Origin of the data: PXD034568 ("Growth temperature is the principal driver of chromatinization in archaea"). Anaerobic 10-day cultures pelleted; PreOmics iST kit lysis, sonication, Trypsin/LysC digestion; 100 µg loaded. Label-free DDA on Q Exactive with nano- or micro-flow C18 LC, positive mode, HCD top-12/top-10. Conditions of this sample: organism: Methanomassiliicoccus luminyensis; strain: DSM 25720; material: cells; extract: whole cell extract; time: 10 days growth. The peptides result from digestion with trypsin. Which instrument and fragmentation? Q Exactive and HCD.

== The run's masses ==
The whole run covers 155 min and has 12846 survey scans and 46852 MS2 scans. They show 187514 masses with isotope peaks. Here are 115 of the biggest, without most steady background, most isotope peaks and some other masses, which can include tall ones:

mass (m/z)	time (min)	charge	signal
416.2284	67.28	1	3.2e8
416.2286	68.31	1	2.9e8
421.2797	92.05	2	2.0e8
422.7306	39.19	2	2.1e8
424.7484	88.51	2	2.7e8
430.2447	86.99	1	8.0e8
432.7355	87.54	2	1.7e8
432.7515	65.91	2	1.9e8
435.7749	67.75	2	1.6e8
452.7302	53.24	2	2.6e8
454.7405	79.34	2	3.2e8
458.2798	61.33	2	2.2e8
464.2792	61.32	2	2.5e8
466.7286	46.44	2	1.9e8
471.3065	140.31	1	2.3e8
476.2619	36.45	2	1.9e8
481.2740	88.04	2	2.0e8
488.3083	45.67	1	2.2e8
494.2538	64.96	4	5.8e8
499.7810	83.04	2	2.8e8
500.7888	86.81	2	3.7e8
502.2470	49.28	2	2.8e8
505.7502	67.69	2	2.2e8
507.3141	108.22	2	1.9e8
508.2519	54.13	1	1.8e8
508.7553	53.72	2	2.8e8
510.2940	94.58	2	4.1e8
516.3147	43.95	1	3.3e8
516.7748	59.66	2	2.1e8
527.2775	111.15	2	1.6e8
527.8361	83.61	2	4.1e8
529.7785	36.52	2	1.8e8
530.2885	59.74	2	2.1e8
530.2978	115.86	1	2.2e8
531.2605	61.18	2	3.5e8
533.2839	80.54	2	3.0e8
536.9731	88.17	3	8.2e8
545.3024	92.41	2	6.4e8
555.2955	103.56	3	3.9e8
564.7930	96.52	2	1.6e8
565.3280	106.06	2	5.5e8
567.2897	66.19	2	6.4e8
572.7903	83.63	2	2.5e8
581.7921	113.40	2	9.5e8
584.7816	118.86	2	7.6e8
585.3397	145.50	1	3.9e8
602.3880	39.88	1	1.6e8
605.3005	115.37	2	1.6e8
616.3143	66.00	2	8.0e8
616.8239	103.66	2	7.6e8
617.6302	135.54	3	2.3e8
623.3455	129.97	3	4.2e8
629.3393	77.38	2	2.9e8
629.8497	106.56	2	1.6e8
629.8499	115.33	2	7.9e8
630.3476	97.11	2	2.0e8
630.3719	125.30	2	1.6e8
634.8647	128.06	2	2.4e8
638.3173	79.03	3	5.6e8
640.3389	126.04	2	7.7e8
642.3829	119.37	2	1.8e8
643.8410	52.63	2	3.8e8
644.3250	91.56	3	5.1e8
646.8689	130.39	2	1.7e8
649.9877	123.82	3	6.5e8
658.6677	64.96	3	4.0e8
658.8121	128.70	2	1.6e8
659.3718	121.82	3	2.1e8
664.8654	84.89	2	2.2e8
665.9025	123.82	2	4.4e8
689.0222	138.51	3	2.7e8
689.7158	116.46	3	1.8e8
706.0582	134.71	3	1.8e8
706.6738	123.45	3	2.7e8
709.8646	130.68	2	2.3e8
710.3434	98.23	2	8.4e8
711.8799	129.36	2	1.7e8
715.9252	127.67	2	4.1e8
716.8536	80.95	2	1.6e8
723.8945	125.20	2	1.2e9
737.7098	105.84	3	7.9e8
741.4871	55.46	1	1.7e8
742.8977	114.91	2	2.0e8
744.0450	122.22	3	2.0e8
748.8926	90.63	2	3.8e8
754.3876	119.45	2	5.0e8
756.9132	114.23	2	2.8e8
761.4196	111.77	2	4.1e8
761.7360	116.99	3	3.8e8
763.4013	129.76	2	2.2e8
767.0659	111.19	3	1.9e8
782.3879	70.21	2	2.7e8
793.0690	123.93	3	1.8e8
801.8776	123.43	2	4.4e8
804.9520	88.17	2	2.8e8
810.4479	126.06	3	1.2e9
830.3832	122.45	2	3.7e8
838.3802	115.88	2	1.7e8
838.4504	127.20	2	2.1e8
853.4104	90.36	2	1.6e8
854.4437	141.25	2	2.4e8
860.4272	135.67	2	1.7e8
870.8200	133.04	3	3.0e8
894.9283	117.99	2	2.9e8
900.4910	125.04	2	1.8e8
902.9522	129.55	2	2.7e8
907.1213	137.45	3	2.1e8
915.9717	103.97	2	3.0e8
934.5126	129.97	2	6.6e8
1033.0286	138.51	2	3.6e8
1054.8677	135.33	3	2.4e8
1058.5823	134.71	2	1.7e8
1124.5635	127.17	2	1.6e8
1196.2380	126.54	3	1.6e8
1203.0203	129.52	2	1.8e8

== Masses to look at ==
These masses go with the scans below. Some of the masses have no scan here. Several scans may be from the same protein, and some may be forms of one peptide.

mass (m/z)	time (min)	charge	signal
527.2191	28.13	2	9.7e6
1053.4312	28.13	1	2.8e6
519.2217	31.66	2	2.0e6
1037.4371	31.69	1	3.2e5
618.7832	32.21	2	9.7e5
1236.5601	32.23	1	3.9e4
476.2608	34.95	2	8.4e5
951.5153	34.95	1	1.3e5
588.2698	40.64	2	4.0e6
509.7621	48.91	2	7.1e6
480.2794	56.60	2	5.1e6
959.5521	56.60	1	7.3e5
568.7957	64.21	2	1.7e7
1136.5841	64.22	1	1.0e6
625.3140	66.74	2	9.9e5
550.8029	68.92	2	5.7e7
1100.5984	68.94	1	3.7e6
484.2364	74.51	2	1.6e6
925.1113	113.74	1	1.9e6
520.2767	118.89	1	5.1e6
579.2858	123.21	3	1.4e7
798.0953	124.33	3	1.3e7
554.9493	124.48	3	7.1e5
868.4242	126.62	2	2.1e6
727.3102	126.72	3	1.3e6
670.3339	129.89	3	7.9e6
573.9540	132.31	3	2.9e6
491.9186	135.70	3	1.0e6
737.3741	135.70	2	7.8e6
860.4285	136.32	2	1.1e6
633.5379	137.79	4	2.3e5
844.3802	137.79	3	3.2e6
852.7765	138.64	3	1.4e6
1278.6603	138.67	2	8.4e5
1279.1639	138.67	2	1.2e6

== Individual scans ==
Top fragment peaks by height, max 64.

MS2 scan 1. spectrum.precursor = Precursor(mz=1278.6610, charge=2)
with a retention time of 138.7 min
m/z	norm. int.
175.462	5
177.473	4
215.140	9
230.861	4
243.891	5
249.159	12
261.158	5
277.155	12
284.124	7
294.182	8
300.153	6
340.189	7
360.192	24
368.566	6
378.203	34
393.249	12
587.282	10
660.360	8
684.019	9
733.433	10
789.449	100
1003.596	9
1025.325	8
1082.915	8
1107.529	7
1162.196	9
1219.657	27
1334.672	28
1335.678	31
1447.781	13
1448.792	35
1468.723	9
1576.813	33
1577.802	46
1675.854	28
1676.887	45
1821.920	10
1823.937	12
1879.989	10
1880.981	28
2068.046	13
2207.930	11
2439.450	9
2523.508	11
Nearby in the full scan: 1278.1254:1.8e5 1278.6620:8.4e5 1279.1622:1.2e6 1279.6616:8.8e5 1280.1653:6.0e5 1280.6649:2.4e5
Candidate: LYTLGEGFIEIDSETVGPEIVFK, 90%
Source protein: glycine--tRNA ligase (MMINT_10460, R9T9Q6, Methanomassiliicoccus intestinalis)
Matched peaks: 249.159 a2, 277.155 b2, 284.124 internal GPE, 294.182 y2, 300.153 internal LGE, 340.189 internal PEI, 360.192 b3-H2O, 378.203 b3, 393.249 y3, 789.449 y7, 1879.989 y17

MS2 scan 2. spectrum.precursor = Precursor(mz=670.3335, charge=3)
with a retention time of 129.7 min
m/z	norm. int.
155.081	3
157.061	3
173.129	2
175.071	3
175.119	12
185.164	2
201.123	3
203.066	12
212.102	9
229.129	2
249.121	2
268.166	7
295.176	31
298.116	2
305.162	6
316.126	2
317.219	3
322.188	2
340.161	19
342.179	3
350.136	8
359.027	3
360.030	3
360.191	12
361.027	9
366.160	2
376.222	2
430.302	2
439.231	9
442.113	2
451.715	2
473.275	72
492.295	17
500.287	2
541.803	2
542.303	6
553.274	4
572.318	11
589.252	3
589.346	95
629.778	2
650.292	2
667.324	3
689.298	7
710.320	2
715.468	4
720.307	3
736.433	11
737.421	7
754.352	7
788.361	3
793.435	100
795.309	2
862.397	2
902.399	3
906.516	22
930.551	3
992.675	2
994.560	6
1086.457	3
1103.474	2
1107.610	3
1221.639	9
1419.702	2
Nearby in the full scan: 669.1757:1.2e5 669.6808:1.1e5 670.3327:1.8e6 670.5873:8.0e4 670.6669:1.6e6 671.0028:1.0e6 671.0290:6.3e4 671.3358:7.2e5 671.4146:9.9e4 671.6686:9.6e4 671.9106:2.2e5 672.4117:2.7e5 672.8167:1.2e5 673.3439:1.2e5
Candidate: SDFPNQVNNSLGFPGIFR, 99%
Source protein: NADP-dependent malic enzyme (MMINT_19680, R9T8J1, Methanomassiliicoccus intestinalis)
Matched peaks: 155.081 internal PG, 173.129 internal SL-CO, 175.071 a2, 175.119 y1, 201.123 internal SL, 203.066 b2, 212.102 internal PN, 268.166 internal PGI, 295.176 y5²⁺, 298.116 internal NNS-H2O, 305.162 y2-NH3, 316.126 internal NNS, 322.188 y2, 340.161 internal PNQ, 342.179 internal NQV, 350.136 b3, 439.231 internal PNQV, 492.295 y4, 553.274 internal PNQVN, 572.318 y5-NH3, 589.346 y5, 689.298 b6, 788.361 b7, 793.435 y7, 902.399 b8, 906.516 y8, 1086.457 b10-NH3, 1103.474 b10, 1107.610 y10, 1221.639 y11

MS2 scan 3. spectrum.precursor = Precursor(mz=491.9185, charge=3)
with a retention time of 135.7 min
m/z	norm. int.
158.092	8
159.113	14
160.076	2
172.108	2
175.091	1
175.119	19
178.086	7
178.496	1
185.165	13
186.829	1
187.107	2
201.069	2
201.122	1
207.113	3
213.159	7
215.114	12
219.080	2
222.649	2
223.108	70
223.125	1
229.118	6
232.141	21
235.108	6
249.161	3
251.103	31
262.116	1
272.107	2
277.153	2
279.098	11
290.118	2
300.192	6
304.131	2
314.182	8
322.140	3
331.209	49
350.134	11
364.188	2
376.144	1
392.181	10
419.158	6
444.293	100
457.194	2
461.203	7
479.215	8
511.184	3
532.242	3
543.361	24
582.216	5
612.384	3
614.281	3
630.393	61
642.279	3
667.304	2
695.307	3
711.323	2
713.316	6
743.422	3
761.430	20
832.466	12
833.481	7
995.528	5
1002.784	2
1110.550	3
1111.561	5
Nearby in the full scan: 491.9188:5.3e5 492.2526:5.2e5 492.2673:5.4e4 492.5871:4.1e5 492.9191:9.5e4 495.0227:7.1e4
Candidate: SYIDYAMSVIVGR, 99%
Source protein: DNA gyrase subunit A (gyrA, R9T936, Methanomassiliicoccus intestinalis)
Matched peaks: 158.092 y1-NH3, 159.113 internal SV-CO, 175.119 y1, 185.165 internal VI-CO, 187.107 internal SV, 201.069 internal MS-H2O, 201.122 internal ID-CO, 207.113 internal YA-CO, 213.159 internal VI, 215.114 y2-NH3, 219.080 internal MS, 222.649 y4²⁺, 223.108 a2, 229.118 internal ID, 232.141 y2, 235.108 internal YA, 249.161 internal YI-CO, 251.103 b2, 272.107 internal AMS-H2O, 277.153 internal YI, 279.098 internal DY, 290.118 internal AMS, 300.192 internal SVI, 314.182 y3-NH3, 331.209 y3, 350.134 internal DYA, 364.188 b3, 392.181 internal YID, 444.293 y4, 461.203 b4-H2O, 479.215 b4, 543.361 y5, 612.384 y6-H2O, 614.281 a5, 630.393 y6, 642.279 b5, 695.307 b6-H2O, 713.316 b6, 743.422 y7-H2O, 761.430 y7, 832.466 y8, 995.528 y9, 1110.550 y10

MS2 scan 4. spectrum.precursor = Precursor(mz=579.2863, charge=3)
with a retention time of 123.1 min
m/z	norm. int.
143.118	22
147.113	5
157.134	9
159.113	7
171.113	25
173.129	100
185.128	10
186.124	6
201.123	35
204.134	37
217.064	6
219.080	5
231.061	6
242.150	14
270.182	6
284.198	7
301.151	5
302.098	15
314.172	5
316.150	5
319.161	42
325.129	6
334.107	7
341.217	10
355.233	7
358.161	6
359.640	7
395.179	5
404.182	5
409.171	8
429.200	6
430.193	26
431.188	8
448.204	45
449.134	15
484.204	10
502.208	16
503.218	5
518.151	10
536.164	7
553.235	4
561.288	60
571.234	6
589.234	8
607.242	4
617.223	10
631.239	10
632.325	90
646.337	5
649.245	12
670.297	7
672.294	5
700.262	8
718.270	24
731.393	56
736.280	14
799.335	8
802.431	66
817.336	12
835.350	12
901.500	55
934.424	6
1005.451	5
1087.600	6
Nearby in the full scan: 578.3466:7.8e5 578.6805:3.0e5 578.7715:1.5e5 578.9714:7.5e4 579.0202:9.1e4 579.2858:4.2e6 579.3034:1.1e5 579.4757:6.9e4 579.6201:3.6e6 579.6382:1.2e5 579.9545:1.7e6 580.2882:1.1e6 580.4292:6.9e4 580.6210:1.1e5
Candidate: unknown

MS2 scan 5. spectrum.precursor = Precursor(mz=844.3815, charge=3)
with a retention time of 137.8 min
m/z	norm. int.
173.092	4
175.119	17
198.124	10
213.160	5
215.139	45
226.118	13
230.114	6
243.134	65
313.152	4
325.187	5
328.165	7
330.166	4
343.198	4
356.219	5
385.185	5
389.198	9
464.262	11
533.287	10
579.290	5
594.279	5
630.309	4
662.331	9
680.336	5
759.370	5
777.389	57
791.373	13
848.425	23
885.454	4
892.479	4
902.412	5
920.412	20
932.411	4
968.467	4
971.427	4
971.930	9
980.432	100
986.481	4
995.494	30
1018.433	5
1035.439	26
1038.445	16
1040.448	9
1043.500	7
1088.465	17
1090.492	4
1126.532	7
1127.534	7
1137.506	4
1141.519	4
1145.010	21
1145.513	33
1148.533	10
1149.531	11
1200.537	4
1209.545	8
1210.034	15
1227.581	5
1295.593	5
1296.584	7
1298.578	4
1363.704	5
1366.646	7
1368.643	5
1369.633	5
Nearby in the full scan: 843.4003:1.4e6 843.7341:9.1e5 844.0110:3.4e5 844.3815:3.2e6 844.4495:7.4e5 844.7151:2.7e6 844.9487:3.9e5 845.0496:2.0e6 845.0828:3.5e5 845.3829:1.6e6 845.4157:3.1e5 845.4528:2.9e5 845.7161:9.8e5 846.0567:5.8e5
Candidate: IEITDPSQMQAFLDEEENMLR and a sodium ion in place of a proton (+21.982 Da), position not fixed by the fragments, 90%
Source protein: Thermosome subunit (MMINT_18090, R9TCA0, Methanomassiliicoccus intestinalis)
Matched peaks: 175.119 y1, 215.139 a2, 243.134 b2, 313.152 internal PSQ, 356.219 b3, 533.287 y4, 594.279 b5, 662.331 y5, 791.373 y6, 902.412 y7-H2O, 920.412 y7, 1035.439 y8, 1088.465 y18²⁺, 1145.010 y19²⁺, 1145.513 y19²⁺ isotope, 1148.533 y9, 1149.531 y9 isotope, 1200.537 y20-H2O²⁺, 1209.545 y20²⁺, 1295.593 y10, 1366.646 y11

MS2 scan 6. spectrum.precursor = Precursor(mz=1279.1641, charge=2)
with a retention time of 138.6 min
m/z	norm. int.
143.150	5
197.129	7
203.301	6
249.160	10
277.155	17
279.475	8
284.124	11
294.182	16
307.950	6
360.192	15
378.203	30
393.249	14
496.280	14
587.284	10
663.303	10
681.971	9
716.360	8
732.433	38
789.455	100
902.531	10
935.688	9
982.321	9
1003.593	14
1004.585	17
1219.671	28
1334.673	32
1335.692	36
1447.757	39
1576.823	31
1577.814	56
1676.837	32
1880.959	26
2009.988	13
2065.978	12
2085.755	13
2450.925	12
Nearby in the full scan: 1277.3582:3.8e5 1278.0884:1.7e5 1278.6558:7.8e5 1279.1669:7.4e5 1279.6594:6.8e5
Candidate: LYTLGEGFIEIDSETVGPEIVFK with an M+1 precursor, 90%
Source protein: glycine--tRNA ligase (MMINT_10460, R9T9Q6, Methanomassiliicoccus intestinalis)
Matched peaks: 249.160 a2, 277.155 b2, 284.124 internal GPE, 294.182 y2, 360.192 b3-H2O, 378.203 b3, 393.249 y3, 716.360 b7-H2O, 732.433 y6, 789.455 y7

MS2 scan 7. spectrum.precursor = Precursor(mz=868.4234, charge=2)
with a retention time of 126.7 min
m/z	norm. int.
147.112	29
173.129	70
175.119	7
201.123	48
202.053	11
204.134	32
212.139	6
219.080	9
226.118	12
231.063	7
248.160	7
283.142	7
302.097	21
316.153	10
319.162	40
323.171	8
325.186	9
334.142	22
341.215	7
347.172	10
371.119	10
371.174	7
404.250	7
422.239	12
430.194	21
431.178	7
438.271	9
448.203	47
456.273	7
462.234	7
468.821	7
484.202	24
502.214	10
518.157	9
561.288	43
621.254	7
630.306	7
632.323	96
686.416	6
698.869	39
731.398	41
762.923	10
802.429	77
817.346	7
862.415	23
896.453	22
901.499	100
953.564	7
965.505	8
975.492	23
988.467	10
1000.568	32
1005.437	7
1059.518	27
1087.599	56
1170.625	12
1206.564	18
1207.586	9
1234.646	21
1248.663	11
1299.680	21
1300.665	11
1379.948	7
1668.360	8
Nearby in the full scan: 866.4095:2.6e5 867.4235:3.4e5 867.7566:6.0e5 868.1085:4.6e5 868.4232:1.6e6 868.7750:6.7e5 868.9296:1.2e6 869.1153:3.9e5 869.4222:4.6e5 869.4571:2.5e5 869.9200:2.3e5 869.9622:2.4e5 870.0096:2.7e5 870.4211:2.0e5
Candidate: no reliable match

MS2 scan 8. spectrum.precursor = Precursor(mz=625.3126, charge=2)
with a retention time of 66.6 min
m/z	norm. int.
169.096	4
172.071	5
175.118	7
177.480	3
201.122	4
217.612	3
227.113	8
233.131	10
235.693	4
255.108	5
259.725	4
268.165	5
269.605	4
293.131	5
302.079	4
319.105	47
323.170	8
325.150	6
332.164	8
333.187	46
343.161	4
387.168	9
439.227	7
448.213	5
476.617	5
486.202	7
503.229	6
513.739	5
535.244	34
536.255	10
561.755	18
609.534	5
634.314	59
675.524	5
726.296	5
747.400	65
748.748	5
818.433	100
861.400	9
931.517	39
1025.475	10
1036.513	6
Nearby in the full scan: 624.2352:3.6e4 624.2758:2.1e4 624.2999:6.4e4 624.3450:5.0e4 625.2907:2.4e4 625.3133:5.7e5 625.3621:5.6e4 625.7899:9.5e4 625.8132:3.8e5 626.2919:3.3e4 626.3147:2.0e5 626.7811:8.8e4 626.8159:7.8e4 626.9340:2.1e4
Candidate: GNM(ox)IAIVSDGTR, 99%
Source protein: NADP-dependent malic enzyme (MMINT_19680, R9T8J1, Methanomassiliicoccus intestinalis)
Matched peaks: 172.071 b2, 175.118 y1, 255.108 b3-CH4SO, 302.079 b3-NH3, 319.105 b3, 332.164 internal M(ox)IA, 333.187 y3, 439.227 b5-CH4SO, 448.213 y4, 486.202 b5-NH3, 503.229 b5, 535.244 y5, 634.314 y6, 747.400 y7, 818.433 y8, 931.517 y9

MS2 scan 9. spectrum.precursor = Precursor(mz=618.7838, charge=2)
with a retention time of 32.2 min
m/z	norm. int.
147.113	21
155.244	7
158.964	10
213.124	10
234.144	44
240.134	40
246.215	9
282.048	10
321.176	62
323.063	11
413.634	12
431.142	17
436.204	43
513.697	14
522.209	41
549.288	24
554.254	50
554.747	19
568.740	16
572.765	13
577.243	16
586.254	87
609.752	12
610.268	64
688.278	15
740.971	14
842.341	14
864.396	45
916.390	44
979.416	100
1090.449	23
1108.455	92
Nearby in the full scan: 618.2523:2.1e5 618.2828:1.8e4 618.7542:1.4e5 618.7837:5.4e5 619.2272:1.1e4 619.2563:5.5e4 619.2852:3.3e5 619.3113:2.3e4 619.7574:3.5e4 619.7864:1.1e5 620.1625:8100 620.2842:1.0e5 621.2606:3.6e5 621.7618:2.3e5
Candidate: KEDDAELDSSK, 99%
Source protein: Tyrosine--tRNA ligase (tyrS, R9T5H3, Methanomassiliicoccus intestinalis)
Matched peaks: 147.113 y1, 234.144 y2, 240.134 b2-H2O, 321.176 y3, 431.142 internal EDDA, 436.204 y4, 549.288 y5, 610.268 prec-NH3²⁺, 688.278 b6, 864.396 y8, 916.390 b8, 979.416 y9, 1090.449 b10, 1108.455 y10

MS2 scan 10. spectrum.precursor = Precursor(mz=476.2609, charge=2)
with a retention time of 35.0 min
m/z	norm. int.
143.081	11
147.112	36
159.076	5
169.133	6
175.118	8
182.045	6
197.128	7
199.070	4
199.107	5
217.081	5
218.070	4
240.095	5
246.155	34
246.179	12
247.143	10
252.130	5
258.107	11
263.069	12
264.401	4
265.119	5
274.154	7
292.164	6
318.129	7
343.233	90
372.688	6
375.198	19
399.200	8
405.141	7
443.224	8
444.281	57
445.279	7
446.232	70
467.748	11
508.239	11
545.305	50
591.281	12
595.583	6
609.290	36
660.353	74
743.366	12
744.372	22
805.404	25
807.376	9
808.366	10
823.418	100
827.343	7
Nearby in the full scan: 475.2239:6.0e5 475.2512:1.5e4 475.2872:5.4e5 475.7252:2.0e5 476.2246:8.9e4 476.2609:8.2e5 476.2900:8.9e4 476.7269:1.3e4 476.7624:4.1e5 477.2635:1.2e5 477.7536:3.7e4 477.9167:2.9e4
Candidate: KYTDTPVK, 98%
Source protein: Acetyl-CoA acetyltransferase (MMINT_15350, R9T7B6, Methanomassiliicoccus intestinalis)
Matched peaks: 147.112 y1, 169.133 internal PV-CO, 197.128 internal PV, 199.070 internal TD-H2O, 199.107 internal TP, 217.081 internal TD, 246.179 y2, 265.119 internal YT, 274.154 b2-H2O, 292.164 b2, 318.129 internal TDT, 343.233 y3, 375.198 b3-H2O, 444.281 y4, 467.748 prec-NH3²⁺, 508.239 b4, 591.281 b5-H2O, 609.290 b5, 660.353 y6, 805.404 b7, 823.418 y7

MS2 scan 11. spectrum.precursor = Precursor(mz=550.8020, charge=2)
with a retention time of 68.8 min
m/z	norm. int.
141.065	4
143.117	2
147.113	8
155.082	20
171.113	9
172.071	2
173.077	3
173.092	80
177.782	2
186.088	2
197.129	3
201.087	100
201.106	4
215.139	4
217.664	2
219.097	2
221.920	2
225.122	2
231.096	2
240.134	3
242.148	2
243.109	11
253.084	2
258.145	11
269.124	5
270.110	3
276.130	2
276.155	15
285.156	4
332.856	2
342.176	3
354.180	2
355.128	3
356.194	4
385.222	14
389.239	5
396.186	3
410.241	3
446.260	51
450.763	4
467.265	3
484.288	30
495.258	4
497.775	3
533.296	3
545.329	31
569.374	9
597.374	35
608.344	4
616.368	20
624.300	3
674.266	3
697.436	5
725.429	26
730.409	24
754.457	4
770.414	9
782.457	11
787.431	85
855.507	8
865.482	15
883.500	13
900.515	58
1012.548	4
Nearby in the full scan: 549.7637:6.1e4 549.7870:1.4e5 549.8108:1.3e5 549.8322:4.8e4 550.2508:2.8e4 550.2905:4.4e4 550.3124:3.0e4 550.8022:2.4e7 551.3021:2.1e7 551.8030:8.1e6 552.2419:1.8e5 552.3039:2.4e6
Candidate: AELGNAVGLEK, 99%
Source protein: Large ribosomal subunit protein eL8 (rpl7ae, R9TCL4, Methanomassiliicoccus intestinalis)
Matched peaks: 143.117 internal LG-CO, 147.113 y1, 171.113 internal LG, 172.071 internal GN, 173.092 a2, 186.088 internal NA, 201.087 b2, 243.109 internal GNA, 258.145 y2-H2O, 276.155 y2, 285.156 internal LGN, 342.176 internal GNAV, 356.194 internal LGNA, 389.239 y3, 446.260 y4, 450.763 y9²⁺, 545.329 y5, 616.368 y6, 730.409 y7, 787.431 y8, 900.515 y9

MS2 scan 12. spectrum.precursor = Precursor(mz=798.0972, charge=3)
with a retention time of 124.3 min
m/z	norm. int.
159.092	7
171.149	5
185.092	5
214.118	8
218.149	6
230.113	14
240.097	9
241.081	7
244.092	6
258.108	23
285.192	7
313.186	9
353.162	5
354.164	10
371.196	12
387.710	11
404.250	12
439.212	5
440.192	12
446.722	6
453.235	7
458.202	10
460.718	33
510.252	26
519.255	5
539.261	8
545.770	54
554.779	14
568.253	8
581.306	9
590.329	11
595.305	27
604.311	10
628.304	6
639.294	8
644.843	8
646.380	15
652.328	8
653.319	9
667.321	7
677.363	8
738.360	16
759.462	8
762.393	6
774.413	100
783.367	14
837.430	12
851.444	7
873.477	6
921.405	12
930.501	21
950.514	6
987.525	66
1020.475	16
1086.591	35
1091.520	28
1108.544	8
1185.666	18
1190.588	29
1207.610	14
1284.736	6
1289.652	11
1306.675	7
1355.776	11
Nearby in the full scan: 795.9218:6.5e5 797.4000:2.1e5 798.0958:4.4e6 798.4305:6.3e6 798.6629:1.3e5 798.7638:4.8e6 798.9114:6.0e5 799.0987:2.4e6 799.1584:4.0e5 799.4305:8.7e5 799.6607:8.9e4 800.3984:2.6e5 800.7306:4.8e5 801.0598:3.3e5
Candidate: unassigned

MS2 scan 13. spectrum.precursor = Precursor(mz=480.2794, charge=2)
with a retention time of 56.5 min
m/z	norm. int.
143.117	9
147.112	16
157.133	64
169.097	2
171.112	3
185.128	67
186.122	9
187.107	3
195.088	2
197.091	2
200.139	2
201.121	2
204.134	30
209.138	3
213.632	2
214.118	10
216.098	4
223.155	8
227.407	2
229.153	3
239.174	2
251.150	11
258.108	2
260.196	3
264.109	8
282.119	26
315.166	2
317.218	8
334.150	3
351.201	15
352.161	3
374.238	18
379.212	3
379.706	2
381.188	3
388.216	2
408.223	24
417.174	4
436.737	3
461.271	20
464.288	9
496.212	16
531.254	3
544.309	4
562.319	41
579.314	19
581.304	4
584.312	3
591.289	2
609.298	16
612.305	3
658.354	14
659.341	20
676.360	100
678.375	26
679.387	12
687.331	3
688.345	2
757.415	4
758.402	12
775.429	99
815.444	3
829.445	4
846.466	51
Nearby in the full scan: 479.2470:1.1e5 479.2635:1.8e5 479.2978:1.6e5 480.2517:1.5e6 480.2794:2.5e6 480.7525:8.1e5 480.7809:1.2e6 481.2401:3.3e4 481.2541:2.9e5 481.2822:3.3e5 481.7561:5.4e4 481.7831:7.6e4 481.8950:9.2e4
Candidate: LAVNTSGGLK, 98%
Source protein: Acetyl-CoA acetyltransferase (MMINT_15350, R9T7B6, Methanomassiliicoccus intestinalis)
Matched peaks: 143.117 internal AV-CO, 147.112 y1, 157.133 a2, 171.112 internal AV, 185.128 b2, 186.122 internal VN-CO, 214.118 internal VN, 216.098 internal NT, 260.196 y2, 315.166 internal VNT, 317.218 y3, 374.238 y4, 379.212 y8-H2O²⁺, 379.706 y8-NH3²⁺, 388.216 y8²⁺, 461.271 y5, 544.309 y6-H2O, 562.319 y6, 658.354 y7-H2O, 659.341 y7-NH3, 676.360 y7, 757.415 y8-H2O, 758.402 y8-NH3, 775.429 y8, 829.445 y9-NH3, 846.466 y9

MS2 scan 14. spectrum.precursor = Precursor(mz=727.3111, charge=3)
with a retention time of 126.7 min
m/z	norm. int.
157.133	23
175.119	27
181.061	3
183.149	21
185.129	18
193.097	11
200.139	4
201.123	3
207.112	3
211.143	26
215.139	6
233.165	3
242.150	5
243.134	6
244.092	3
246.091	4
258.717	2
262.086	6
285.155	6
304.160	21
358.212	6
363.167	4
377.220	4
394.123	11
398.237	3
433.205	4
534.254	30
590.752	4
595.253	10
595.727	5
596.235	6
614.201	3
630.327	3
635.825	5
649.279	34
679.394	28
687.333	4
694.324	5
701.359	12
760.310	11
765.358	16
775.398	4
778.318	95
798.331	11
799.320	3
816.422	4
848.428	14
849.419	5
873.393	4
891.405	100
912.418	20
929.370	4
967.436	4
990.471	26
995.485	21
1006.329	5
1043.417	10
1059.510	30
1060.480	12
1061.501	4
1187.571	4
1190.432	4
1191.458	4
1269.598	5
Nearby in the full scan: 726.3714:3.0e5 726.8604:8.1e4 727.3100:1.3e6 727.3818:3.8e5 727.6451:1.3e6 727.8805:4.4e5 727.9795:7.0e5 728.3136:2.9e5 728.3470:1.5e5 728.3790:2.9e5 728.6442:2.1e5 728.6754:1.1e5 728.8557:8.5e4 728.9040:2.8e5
Candidate: LAGYDDYMN(deam)MVLEETEER with an M+1 precursor, 75%; else LAGYDDYMNMVLEETEER with an M+2 precursor, 10%; else something else, 15%
Source protein: Small nuclear ribonucleoprotein (MMINT_16460, U5Q212, Methanomassiliicoccus intestinalis)
Matched peaks under the best match: 157.133 a2, 175.119 y1, 185.129 b2, 242.150 b3, 304.160 y2, 433.205 y3, 534.254 y4, 798.331 b7, 929.370 b8

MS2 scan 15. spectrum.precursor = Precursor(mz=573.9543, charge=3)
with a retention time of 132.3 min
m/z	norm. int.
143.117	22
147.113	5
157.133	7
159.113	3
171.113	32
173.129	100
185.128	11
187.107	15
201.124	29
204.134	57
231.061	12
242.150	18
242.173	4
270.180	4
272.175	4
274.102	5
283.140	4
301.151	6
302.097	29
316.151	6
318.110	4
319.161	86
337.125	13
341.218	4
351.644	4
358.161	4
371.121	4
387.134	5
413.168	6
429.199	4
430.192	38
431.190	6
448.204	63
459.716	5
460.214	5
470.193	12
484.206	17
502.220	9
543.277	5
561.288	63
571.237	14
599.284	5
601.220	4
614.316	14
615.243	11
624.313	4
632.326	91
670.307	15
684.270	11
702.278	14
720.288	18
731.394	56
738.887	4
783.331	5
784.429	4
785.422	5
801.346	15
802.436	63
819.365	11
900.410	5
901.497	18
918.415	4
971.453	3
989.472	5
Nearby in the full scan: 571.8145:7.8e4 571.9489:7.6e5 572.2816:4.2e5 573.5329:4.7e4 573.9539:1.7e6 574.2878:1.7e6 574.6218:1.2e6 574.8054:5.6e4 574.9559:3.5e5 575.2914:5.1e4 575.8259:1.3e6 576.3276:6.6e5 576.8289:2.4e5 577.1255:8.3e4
Candidate: not identified

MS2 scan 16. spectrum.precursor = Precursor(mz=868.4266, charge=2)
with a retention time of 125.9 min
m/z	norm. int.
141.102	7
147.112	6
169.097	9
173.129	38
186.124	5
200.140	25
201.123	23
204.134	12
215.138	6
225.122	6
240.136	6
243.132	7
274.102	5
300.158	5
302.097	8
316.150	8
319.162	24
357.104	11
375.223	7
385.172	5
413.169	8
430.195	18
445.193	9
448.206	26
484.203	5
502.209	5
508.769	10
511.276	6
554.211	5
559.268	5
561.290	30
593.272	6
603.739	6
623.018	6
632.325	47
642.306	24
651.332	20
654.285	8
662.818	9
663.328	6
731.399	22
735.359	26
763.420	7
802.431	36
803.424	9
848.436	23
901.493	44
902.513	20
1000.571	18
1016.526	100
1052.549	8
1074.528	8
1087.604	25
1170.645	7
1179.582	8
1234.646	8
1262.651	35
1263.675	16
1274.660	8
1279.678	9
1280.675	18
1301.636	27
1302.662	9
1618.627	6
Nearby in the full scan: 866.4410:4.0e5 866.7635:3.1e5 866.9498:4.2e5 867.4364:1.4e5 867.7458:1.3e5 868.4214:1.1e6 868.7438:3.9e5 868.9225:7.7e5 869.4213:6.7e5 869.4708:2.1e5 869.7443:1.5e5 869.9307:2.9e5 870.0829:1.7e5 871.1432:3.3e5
Candidate: not identified

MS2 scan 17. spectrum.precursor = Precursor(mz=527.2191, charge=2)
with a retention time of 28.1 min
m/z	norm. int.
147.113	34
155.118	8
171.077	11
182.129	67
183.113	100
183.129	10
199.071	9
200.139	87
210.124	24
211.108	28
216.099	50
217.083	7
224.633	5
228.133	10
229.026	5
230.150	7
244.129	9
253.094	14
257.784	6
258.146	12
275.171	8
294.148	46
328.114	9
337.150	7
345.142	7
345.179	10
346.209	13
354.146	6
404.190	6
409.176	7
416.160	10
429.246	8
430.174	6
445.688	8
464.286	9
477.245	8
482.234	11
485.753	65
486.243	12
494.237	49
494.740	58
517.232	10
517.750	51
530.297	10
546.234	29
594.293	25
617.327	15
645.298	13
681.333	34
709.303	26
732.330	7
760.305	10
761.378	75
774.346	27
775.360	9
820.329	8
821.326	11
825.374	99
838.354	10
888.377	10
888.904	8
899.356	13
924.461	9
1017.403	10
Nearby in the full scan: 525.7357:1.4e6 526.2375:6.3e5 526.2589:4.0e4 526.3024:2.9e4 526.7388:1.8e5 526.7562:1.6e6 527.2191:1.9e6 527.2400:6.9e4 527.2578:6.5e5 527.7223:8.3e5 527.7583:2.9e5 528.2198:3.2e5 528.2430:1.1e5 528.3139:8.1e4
Candidate: TNEYHDM(ox)K, 99%
Source protein: Phosphoenolpyruvate synthase (MMINT_13110, R9T6N7, Methanomassiliicoccus intestinalis)
Matched peaks: 147.113 y1, 199.071 b2-NH3, 216.099 b2, 230.150 y2-CH4SO, 294.148 y2, 328.114 b3-NH3, 345.142 b3, 345.179 y3-CH4SO, 409.176 y3, 482.234 y4-CH4SO, 546.234 y4, 645.298 y5-CH4SO, 709.303 y5, 774.346 y6-CH4SO, 820.329 y6-H2O, 821.326 y6-NH3, 838.354 y6

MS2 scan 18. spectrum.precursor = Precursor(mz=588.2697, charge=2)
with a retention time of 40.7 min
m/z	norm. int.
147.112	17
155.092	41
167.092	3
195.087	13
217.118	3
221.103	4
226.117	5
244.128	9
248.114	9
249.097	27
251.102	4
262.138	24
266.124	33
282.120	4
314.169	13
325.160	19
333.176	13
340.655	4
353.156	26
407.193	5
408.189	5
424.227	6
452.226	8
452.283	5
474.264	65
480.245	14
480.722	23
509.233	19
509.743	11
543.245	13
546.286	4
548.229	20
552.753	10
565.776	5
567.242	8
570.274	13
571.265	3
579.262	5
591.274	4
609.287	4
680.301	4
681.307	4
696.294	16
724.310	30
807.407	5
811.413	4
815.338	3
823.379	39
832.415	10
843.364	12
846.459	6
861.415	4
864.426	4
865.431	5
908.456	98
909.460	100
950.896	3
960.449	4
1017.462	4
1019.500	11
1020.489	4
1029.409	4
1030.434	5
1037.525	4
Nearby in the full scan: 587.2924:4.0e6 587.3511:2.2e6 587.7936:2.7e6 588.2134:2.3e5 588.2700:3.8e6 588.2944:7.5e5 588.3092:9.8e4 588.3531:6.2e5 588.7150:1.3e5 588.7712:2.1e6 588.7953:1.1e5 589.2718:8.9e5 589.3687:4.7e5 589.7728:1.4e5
Candidate: ASGHVDEFADK, 99%
Source protein: glycine--tRNA ligase (MMINT_10460, R9T9Q6, Methanomassiliicoccus intestinalis)
Matched peaks: 147.112 y1, 244.128 y2-H2O, 262.138 y2, 282.120 internal SGH, 325.160 a4, 333.176 y3, 353.156 b4, 424.227 a5, 452.226 b5, 480.245 y4, 480.722 y8²⁺, 509.233 y9²⁺, 552.753 y10²⁺, 567.242 b6, 579.262 prec-H2O²⁺, 591.274 y5-H2O, 609.287 y5, 696.294 b7, 724.310 y6, 823.379 y7, 843.364 b8, 960.449 y8, 1017.462 y9, 1029.409 b10

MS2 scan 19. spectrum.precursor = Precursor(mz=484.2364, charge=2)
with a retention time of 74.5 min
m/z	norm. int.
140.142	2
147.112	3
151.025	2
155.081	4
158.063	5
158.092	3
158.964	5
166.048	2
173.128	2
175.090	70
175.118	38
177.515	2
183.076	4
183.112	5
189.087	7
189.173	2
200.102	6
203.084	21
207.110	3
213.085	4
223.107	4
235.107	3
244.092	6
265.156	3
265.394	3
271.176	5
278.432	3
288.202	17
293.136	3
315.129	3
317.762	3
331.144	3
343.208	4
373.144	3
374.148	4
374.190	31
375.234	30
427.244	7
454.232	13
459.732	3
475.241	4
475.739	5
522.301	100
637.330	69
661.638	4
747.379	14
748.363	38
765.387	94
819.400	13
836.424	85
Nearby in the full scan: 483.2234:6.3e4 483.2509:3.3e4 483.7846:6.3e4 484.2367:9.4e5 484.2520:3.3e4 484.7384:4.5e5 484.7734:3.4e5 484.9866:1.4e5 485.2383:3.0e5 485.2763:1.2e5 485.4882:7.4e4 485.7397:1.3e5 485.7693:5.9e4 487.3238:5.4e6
Candidate: MAQDFSLR, 99%
Source protein: DNA gyrase subunit A (gyrA, R9T936, Methanomassiliicoccus intestinalis)
Matched peaks: 158.092 y1-NH3, 175.090 a2, 175.118 y1, 200.102 internal AQ, 203.084 b2, 207.110 internal FS-CO, 235.107 internal FS, 244.092 internal QD, 271.176 y2-NH3, 288.202 y2, 315.129 internal AQD, 331.144 b3, 374.190 y6-H2O²⁺, 375.234 y3, 522.301 y4, 637.330 y5, 747.379 y6-H2O, 748.363 y6-NH3, 765.387 y6, 819.400 y7-NH3, 836.424 y7

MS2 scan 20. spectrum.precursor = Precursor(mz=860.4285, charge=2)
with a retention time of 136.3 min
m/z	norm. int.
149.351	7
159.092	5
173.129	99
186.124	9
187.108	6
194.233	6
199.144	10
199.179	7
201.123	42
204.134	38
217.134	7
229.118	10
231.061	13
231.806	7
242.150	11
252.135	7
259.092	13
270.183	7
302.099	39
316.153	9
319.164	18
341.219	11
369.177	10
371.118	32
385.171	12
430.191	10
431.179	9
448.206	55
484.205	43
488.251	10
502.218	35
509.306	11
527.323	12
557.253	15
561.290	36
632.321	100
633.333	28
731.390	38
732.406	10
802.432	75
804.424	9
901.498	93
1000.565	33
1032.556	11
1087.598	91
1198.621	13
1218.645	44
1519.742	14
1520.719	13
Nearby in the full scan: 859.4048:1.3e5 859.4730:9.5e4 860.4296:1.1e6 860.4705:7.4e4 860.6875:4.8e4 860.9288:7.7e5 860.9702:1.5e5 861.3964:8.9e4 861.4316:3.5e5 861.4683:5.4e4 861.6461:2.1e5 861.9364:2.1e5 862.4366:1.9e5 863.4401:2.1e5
Candidate: no reliable match

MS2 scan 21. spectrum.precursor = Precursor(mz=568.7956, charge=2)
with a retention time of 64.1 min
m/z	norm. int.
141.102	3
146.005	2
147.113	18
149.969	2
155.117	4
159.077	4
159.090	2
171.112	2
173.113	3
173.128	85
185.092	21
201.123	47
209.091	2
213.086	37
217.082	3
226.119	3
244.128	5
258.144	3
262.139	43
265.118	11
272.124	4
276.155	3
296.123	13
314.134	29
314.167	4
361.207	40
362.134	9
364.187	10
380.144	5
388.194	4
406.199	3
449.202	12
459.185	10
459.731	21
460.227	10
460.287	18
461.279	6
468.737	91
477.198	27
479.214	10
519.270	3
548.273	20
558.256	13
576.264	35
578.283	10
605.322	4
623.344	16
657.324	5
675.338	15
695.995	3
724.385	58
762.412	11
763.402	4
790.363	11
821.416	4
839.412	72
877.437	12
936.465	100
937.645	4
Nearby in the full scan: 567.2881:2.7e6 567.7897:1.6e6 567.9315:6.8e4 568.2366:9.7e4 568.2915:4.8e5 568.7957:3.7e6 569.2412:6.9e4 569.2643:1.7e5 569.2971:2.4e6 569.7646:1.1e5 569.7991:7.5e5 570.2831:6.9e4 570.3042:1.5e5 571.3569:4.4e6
Candidate: VTPDTYVVDK, 99%
Source protein: Phosphoenolpyruvate synthase (MMINT_13110, R9T6N7, Methanomassiliicoccus intestinalis)
Matched peaks: 147.113 y1, 173.128 a2, 185.092 internal PD-CO, 201.123 b2, 213.086 internal PD, 217.082 internal DT, 244.128 y2-H2O, 262.139 y2, 265.118 internal TY, 296.123 internal TPD-H2O, 314.134 internal TPD, 361.207 y3, 362.134 internal DTY-H2O, 364.187 internal TYV, 380.144 internal DTY, 459.731 y8-H2O²⁺, 460.227 y8-NH3²⁺, 468.737 y8²⁺, 477.198 internal PDTY, 479.214 internal DTYV, 576.264 internal PDTYV, 605.322 y5-H2O, 623.344 y5, 675.338 internal PDTYVV, 724.385 y6, 839.412 y7, 936.465 y8

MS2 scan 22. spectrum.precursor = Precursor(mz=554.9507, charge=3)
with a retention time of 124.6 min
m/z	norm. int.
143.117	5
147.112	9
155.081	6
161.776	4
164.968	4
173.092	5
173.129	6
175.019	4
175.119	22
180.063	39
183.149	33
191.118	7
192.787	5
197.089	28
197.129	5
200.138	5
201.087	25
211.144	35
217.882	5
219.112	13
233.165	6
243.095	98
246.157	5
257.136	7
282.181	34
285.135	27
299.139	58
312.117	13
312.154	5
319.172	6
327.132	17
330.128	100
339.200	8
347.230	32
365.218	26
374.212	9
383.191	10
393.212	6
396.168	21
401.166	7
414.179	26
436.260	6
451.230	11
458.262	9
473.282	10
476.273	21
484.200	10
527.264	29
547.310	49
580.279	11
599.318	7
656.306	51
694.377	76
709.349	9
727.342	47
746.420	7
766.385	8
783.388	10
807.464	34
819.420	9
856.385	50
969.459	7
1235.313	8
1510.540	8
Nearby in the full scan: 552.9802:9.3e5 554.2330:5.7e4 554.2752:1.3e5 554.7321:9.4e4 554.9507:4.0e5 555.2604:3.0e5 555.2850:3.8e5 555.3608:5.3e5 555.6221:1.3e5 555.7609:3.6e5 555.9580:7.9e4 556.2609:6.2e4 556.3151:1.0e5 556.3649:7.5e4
Candidate: HFELEAELFAESIK, 99%
Source protein: Glycosyltransferase (MMINT_15190, R9T7A3, Methanomassiliicoccus intestinalis)
Matched peaks: 147.112 y1, 285.135 b2, 312.117 internal EAE-H2O, 330.128 internal EAE, 347.230 y3, 396.168 b3-H2O, 414.179 b3, 458.262 y4-H2O, 476.273 y4, 527.264 b4, 547.310 y5, 656.306 b5, 694.377 y6, 727.342 b6, 807.464 y7, 856.385 b7

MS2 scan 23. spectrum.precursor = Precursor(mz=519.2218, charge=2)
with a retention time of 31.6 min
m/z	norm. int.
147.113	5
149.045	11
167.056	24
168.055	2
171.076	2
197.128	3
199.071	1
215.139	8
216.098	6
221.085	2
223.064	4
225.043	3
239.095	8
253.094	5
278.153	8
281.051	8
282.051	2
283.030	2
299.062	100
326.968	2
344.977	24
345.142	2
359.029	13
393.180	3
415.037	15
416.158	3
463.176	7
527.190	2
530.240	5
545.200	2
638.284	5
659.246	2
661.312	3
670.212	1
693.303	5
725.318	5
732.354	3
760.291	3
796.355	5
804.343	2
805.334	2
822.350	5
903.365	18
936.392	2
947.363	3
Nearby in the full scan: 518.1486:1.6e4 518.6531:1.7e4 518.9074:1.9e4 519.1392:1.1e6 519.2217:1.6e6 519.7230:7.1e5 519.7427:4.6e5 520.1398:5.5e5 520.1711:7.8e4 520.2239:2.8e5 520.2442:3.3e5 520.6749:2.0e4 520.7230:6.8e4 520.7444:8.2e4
Compared with scan 17, the neutral mass is about 15.99 Da lighter. The peaks in common include scan 17's b2, b3 and y1. Shifted by that mass: scan 17's y2 to 278.153, y3 to 393.180, y4 to 530.240, y5 to 693.303, y6 to 822.350.
Candidate: TNEYHDMK, 90%
Source protein: Phosphoenolpyruvate synthase (MMINT_13110, R9T6N7, Methanomassiliicoccus intestinalis)
Matched peaks: 147.113 y1, 199.071 b2-NH3, 216.098 b2, 278.153 y2, 345.142 b3, 393.180 y3, 530.240 y4, 693.303 y5, 760.291 b6, 822.350 y6, 936.392 y7

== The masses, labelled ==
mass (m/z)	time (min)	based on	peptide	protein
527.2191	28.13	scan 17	TNEYHDM(ox)K	Phosphoenolpyruvate synthase (R9T6N7)
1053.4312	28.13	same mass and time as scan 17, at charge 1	TNEYHDM(ox)K	Phosphoenolpyruvate synthase (R9T6N7)
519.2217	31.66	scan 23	TNEYHDMK	Phosphoenolpyruvate synthase (R9T6N7)
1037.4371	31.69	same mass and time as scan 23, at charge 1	TNEYHDMK	Phosphoenolpyruvate synthase (R9T6N7)
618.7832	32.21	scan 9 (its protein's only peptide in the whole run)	KEDDAELDSSK	tyrS (rests on one peptide)
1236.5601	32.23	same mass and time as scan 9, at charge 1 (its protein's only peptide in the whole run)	KEDDAELDSSK	tyrS (rests on one peptide)
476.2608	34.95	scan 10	KYTDTPVK	Acetyl-CoA acetyltransferase (R9T7B6)
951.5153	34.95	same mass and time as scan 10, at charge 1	KYTDTPVK	Acetyl-CoA acetyltransferase (R9T7B6)
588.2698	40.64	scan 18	ASGHVDEFADK	glycine--tRNA ligase (R9T9Q6)
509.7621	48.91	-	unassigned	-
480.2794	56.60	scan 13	LAVNTSGGLK	Acetyl-CoA acetyltransferase (R9T7B6)
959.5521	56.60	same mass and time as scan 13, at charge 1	LAVNTSGGLK	Acetyl-CoA acetyltransferase (R9T7B6)
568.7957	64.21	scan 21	VTPDTYVVDK	Phosphoenolpyruvate synthase (R9T6N7)
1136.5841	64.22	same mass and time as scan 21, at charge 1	VTPDTYVVDK	Phosphoenolpyruvate synthase (R9T6N7)
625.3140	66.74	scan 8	GNM(ox)IAIVSDGTR	NADP-dependent malic enzyme (R9T8J1)
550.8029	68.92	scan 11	AELGNAVGLEK	rpl7ae
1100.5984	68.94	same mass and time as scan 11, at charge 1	AELGNAVGLEK	rpl7ae
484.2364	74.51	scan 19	MAQDFSLR	gyrA
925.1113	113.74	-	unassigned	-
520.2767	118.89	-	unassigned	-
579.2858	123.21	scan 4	unassigned	-
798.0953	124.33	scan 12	unassigned	-
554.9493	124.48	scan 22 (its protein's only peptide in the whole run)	HFELEAELFAESIK	Glycosyltransferase (R9T7A3) (rests on one peptide)
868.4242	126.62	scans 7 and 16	unassigned	-
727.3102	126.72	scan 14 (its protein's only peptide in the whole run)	LAGYDDYMN(deam)MVLEETEER with an M+1 precursor (uncertain)	Small nuclear ribonucleoprotein (U5Q212) (rests on one peptide)
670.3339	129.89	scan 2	SDFPNQVNNSLGFPGIFR	NADP-dependent malic enzyme (R9T8J1)
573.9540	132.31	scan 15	unassigned	-
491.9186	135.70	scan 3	SYIDYAMSVIVGR	gyrA
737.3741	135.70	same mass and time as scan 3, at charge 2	SYIDYAMSVIVGR	gyrA
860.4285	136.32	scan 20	unassigned	-
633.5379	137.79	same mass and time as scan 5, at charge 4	IEITDPSQMQAFLDEEENMLR + a sodium ion in place of a proton (+21.982 Da) (site open)	Thermosome subunit (R9TCA0)
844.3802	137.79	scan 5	IEITDPSQMQAFLDEEENMLR + a sodium ion in place of a proton (+21.982 Da) (site open)	Thermosome subunit (R9TCA0)
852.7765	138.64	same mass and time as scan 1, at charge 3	LYTLGEGFIEIDSETVGPEIVFK	glycine--tRNA ligase (R9T9Q6)
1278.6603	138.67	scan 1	LYTLGEGFIEIDSETVGPEIVFK	glycine--tRNA ligase (R9T9Q6)
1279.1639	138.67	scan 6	LYTLGEGFIEIDSETVGPEIVFK with an M+1 precursor	glycine--tRNA ligase (R9T9Q6)

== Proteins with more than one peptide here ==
- Scans 1, 6 and 18: 2 peptides of glycine--tRNA ligase (MMINT_10460, R9T9Q6, Methanomassiliicoccus intestinalis). These scans cover residues 50-83 of its 569 residues.
- Scans 2 and 8: 2 peptides of NADP-dependent malic enzyme (MMINT_19680, R9T8J1, Methanomassiliicoccus intestinalis). These scans cover residues 75-86 and 329-346 of its 447 residues.
- Scans 3 and 19: 2 peptides of DNA gyrase subunit A (gyrA, R9T936, Methanomassiliicoccus intestinalis). These scans cover residues 28-40 and 100-107 of its 842 residues.
- Scans 10 and 13: 2 peptides of Acetyl-CoA acetyltransferase (MMINT_15350, R9T7B6, Methanomassiliicoccus intestinalis). These scans cover residues 230-237 and 323-332 of its 389 residues.
- Scans 17, 21 and 23: 2 peptides of Phosphoenolpyruvate synthase (MMINT_13110, R9T6N7, Methanomassiliicoccus intestinalis). These scans cover residues 222-231 and 547-554 of its 769 residues.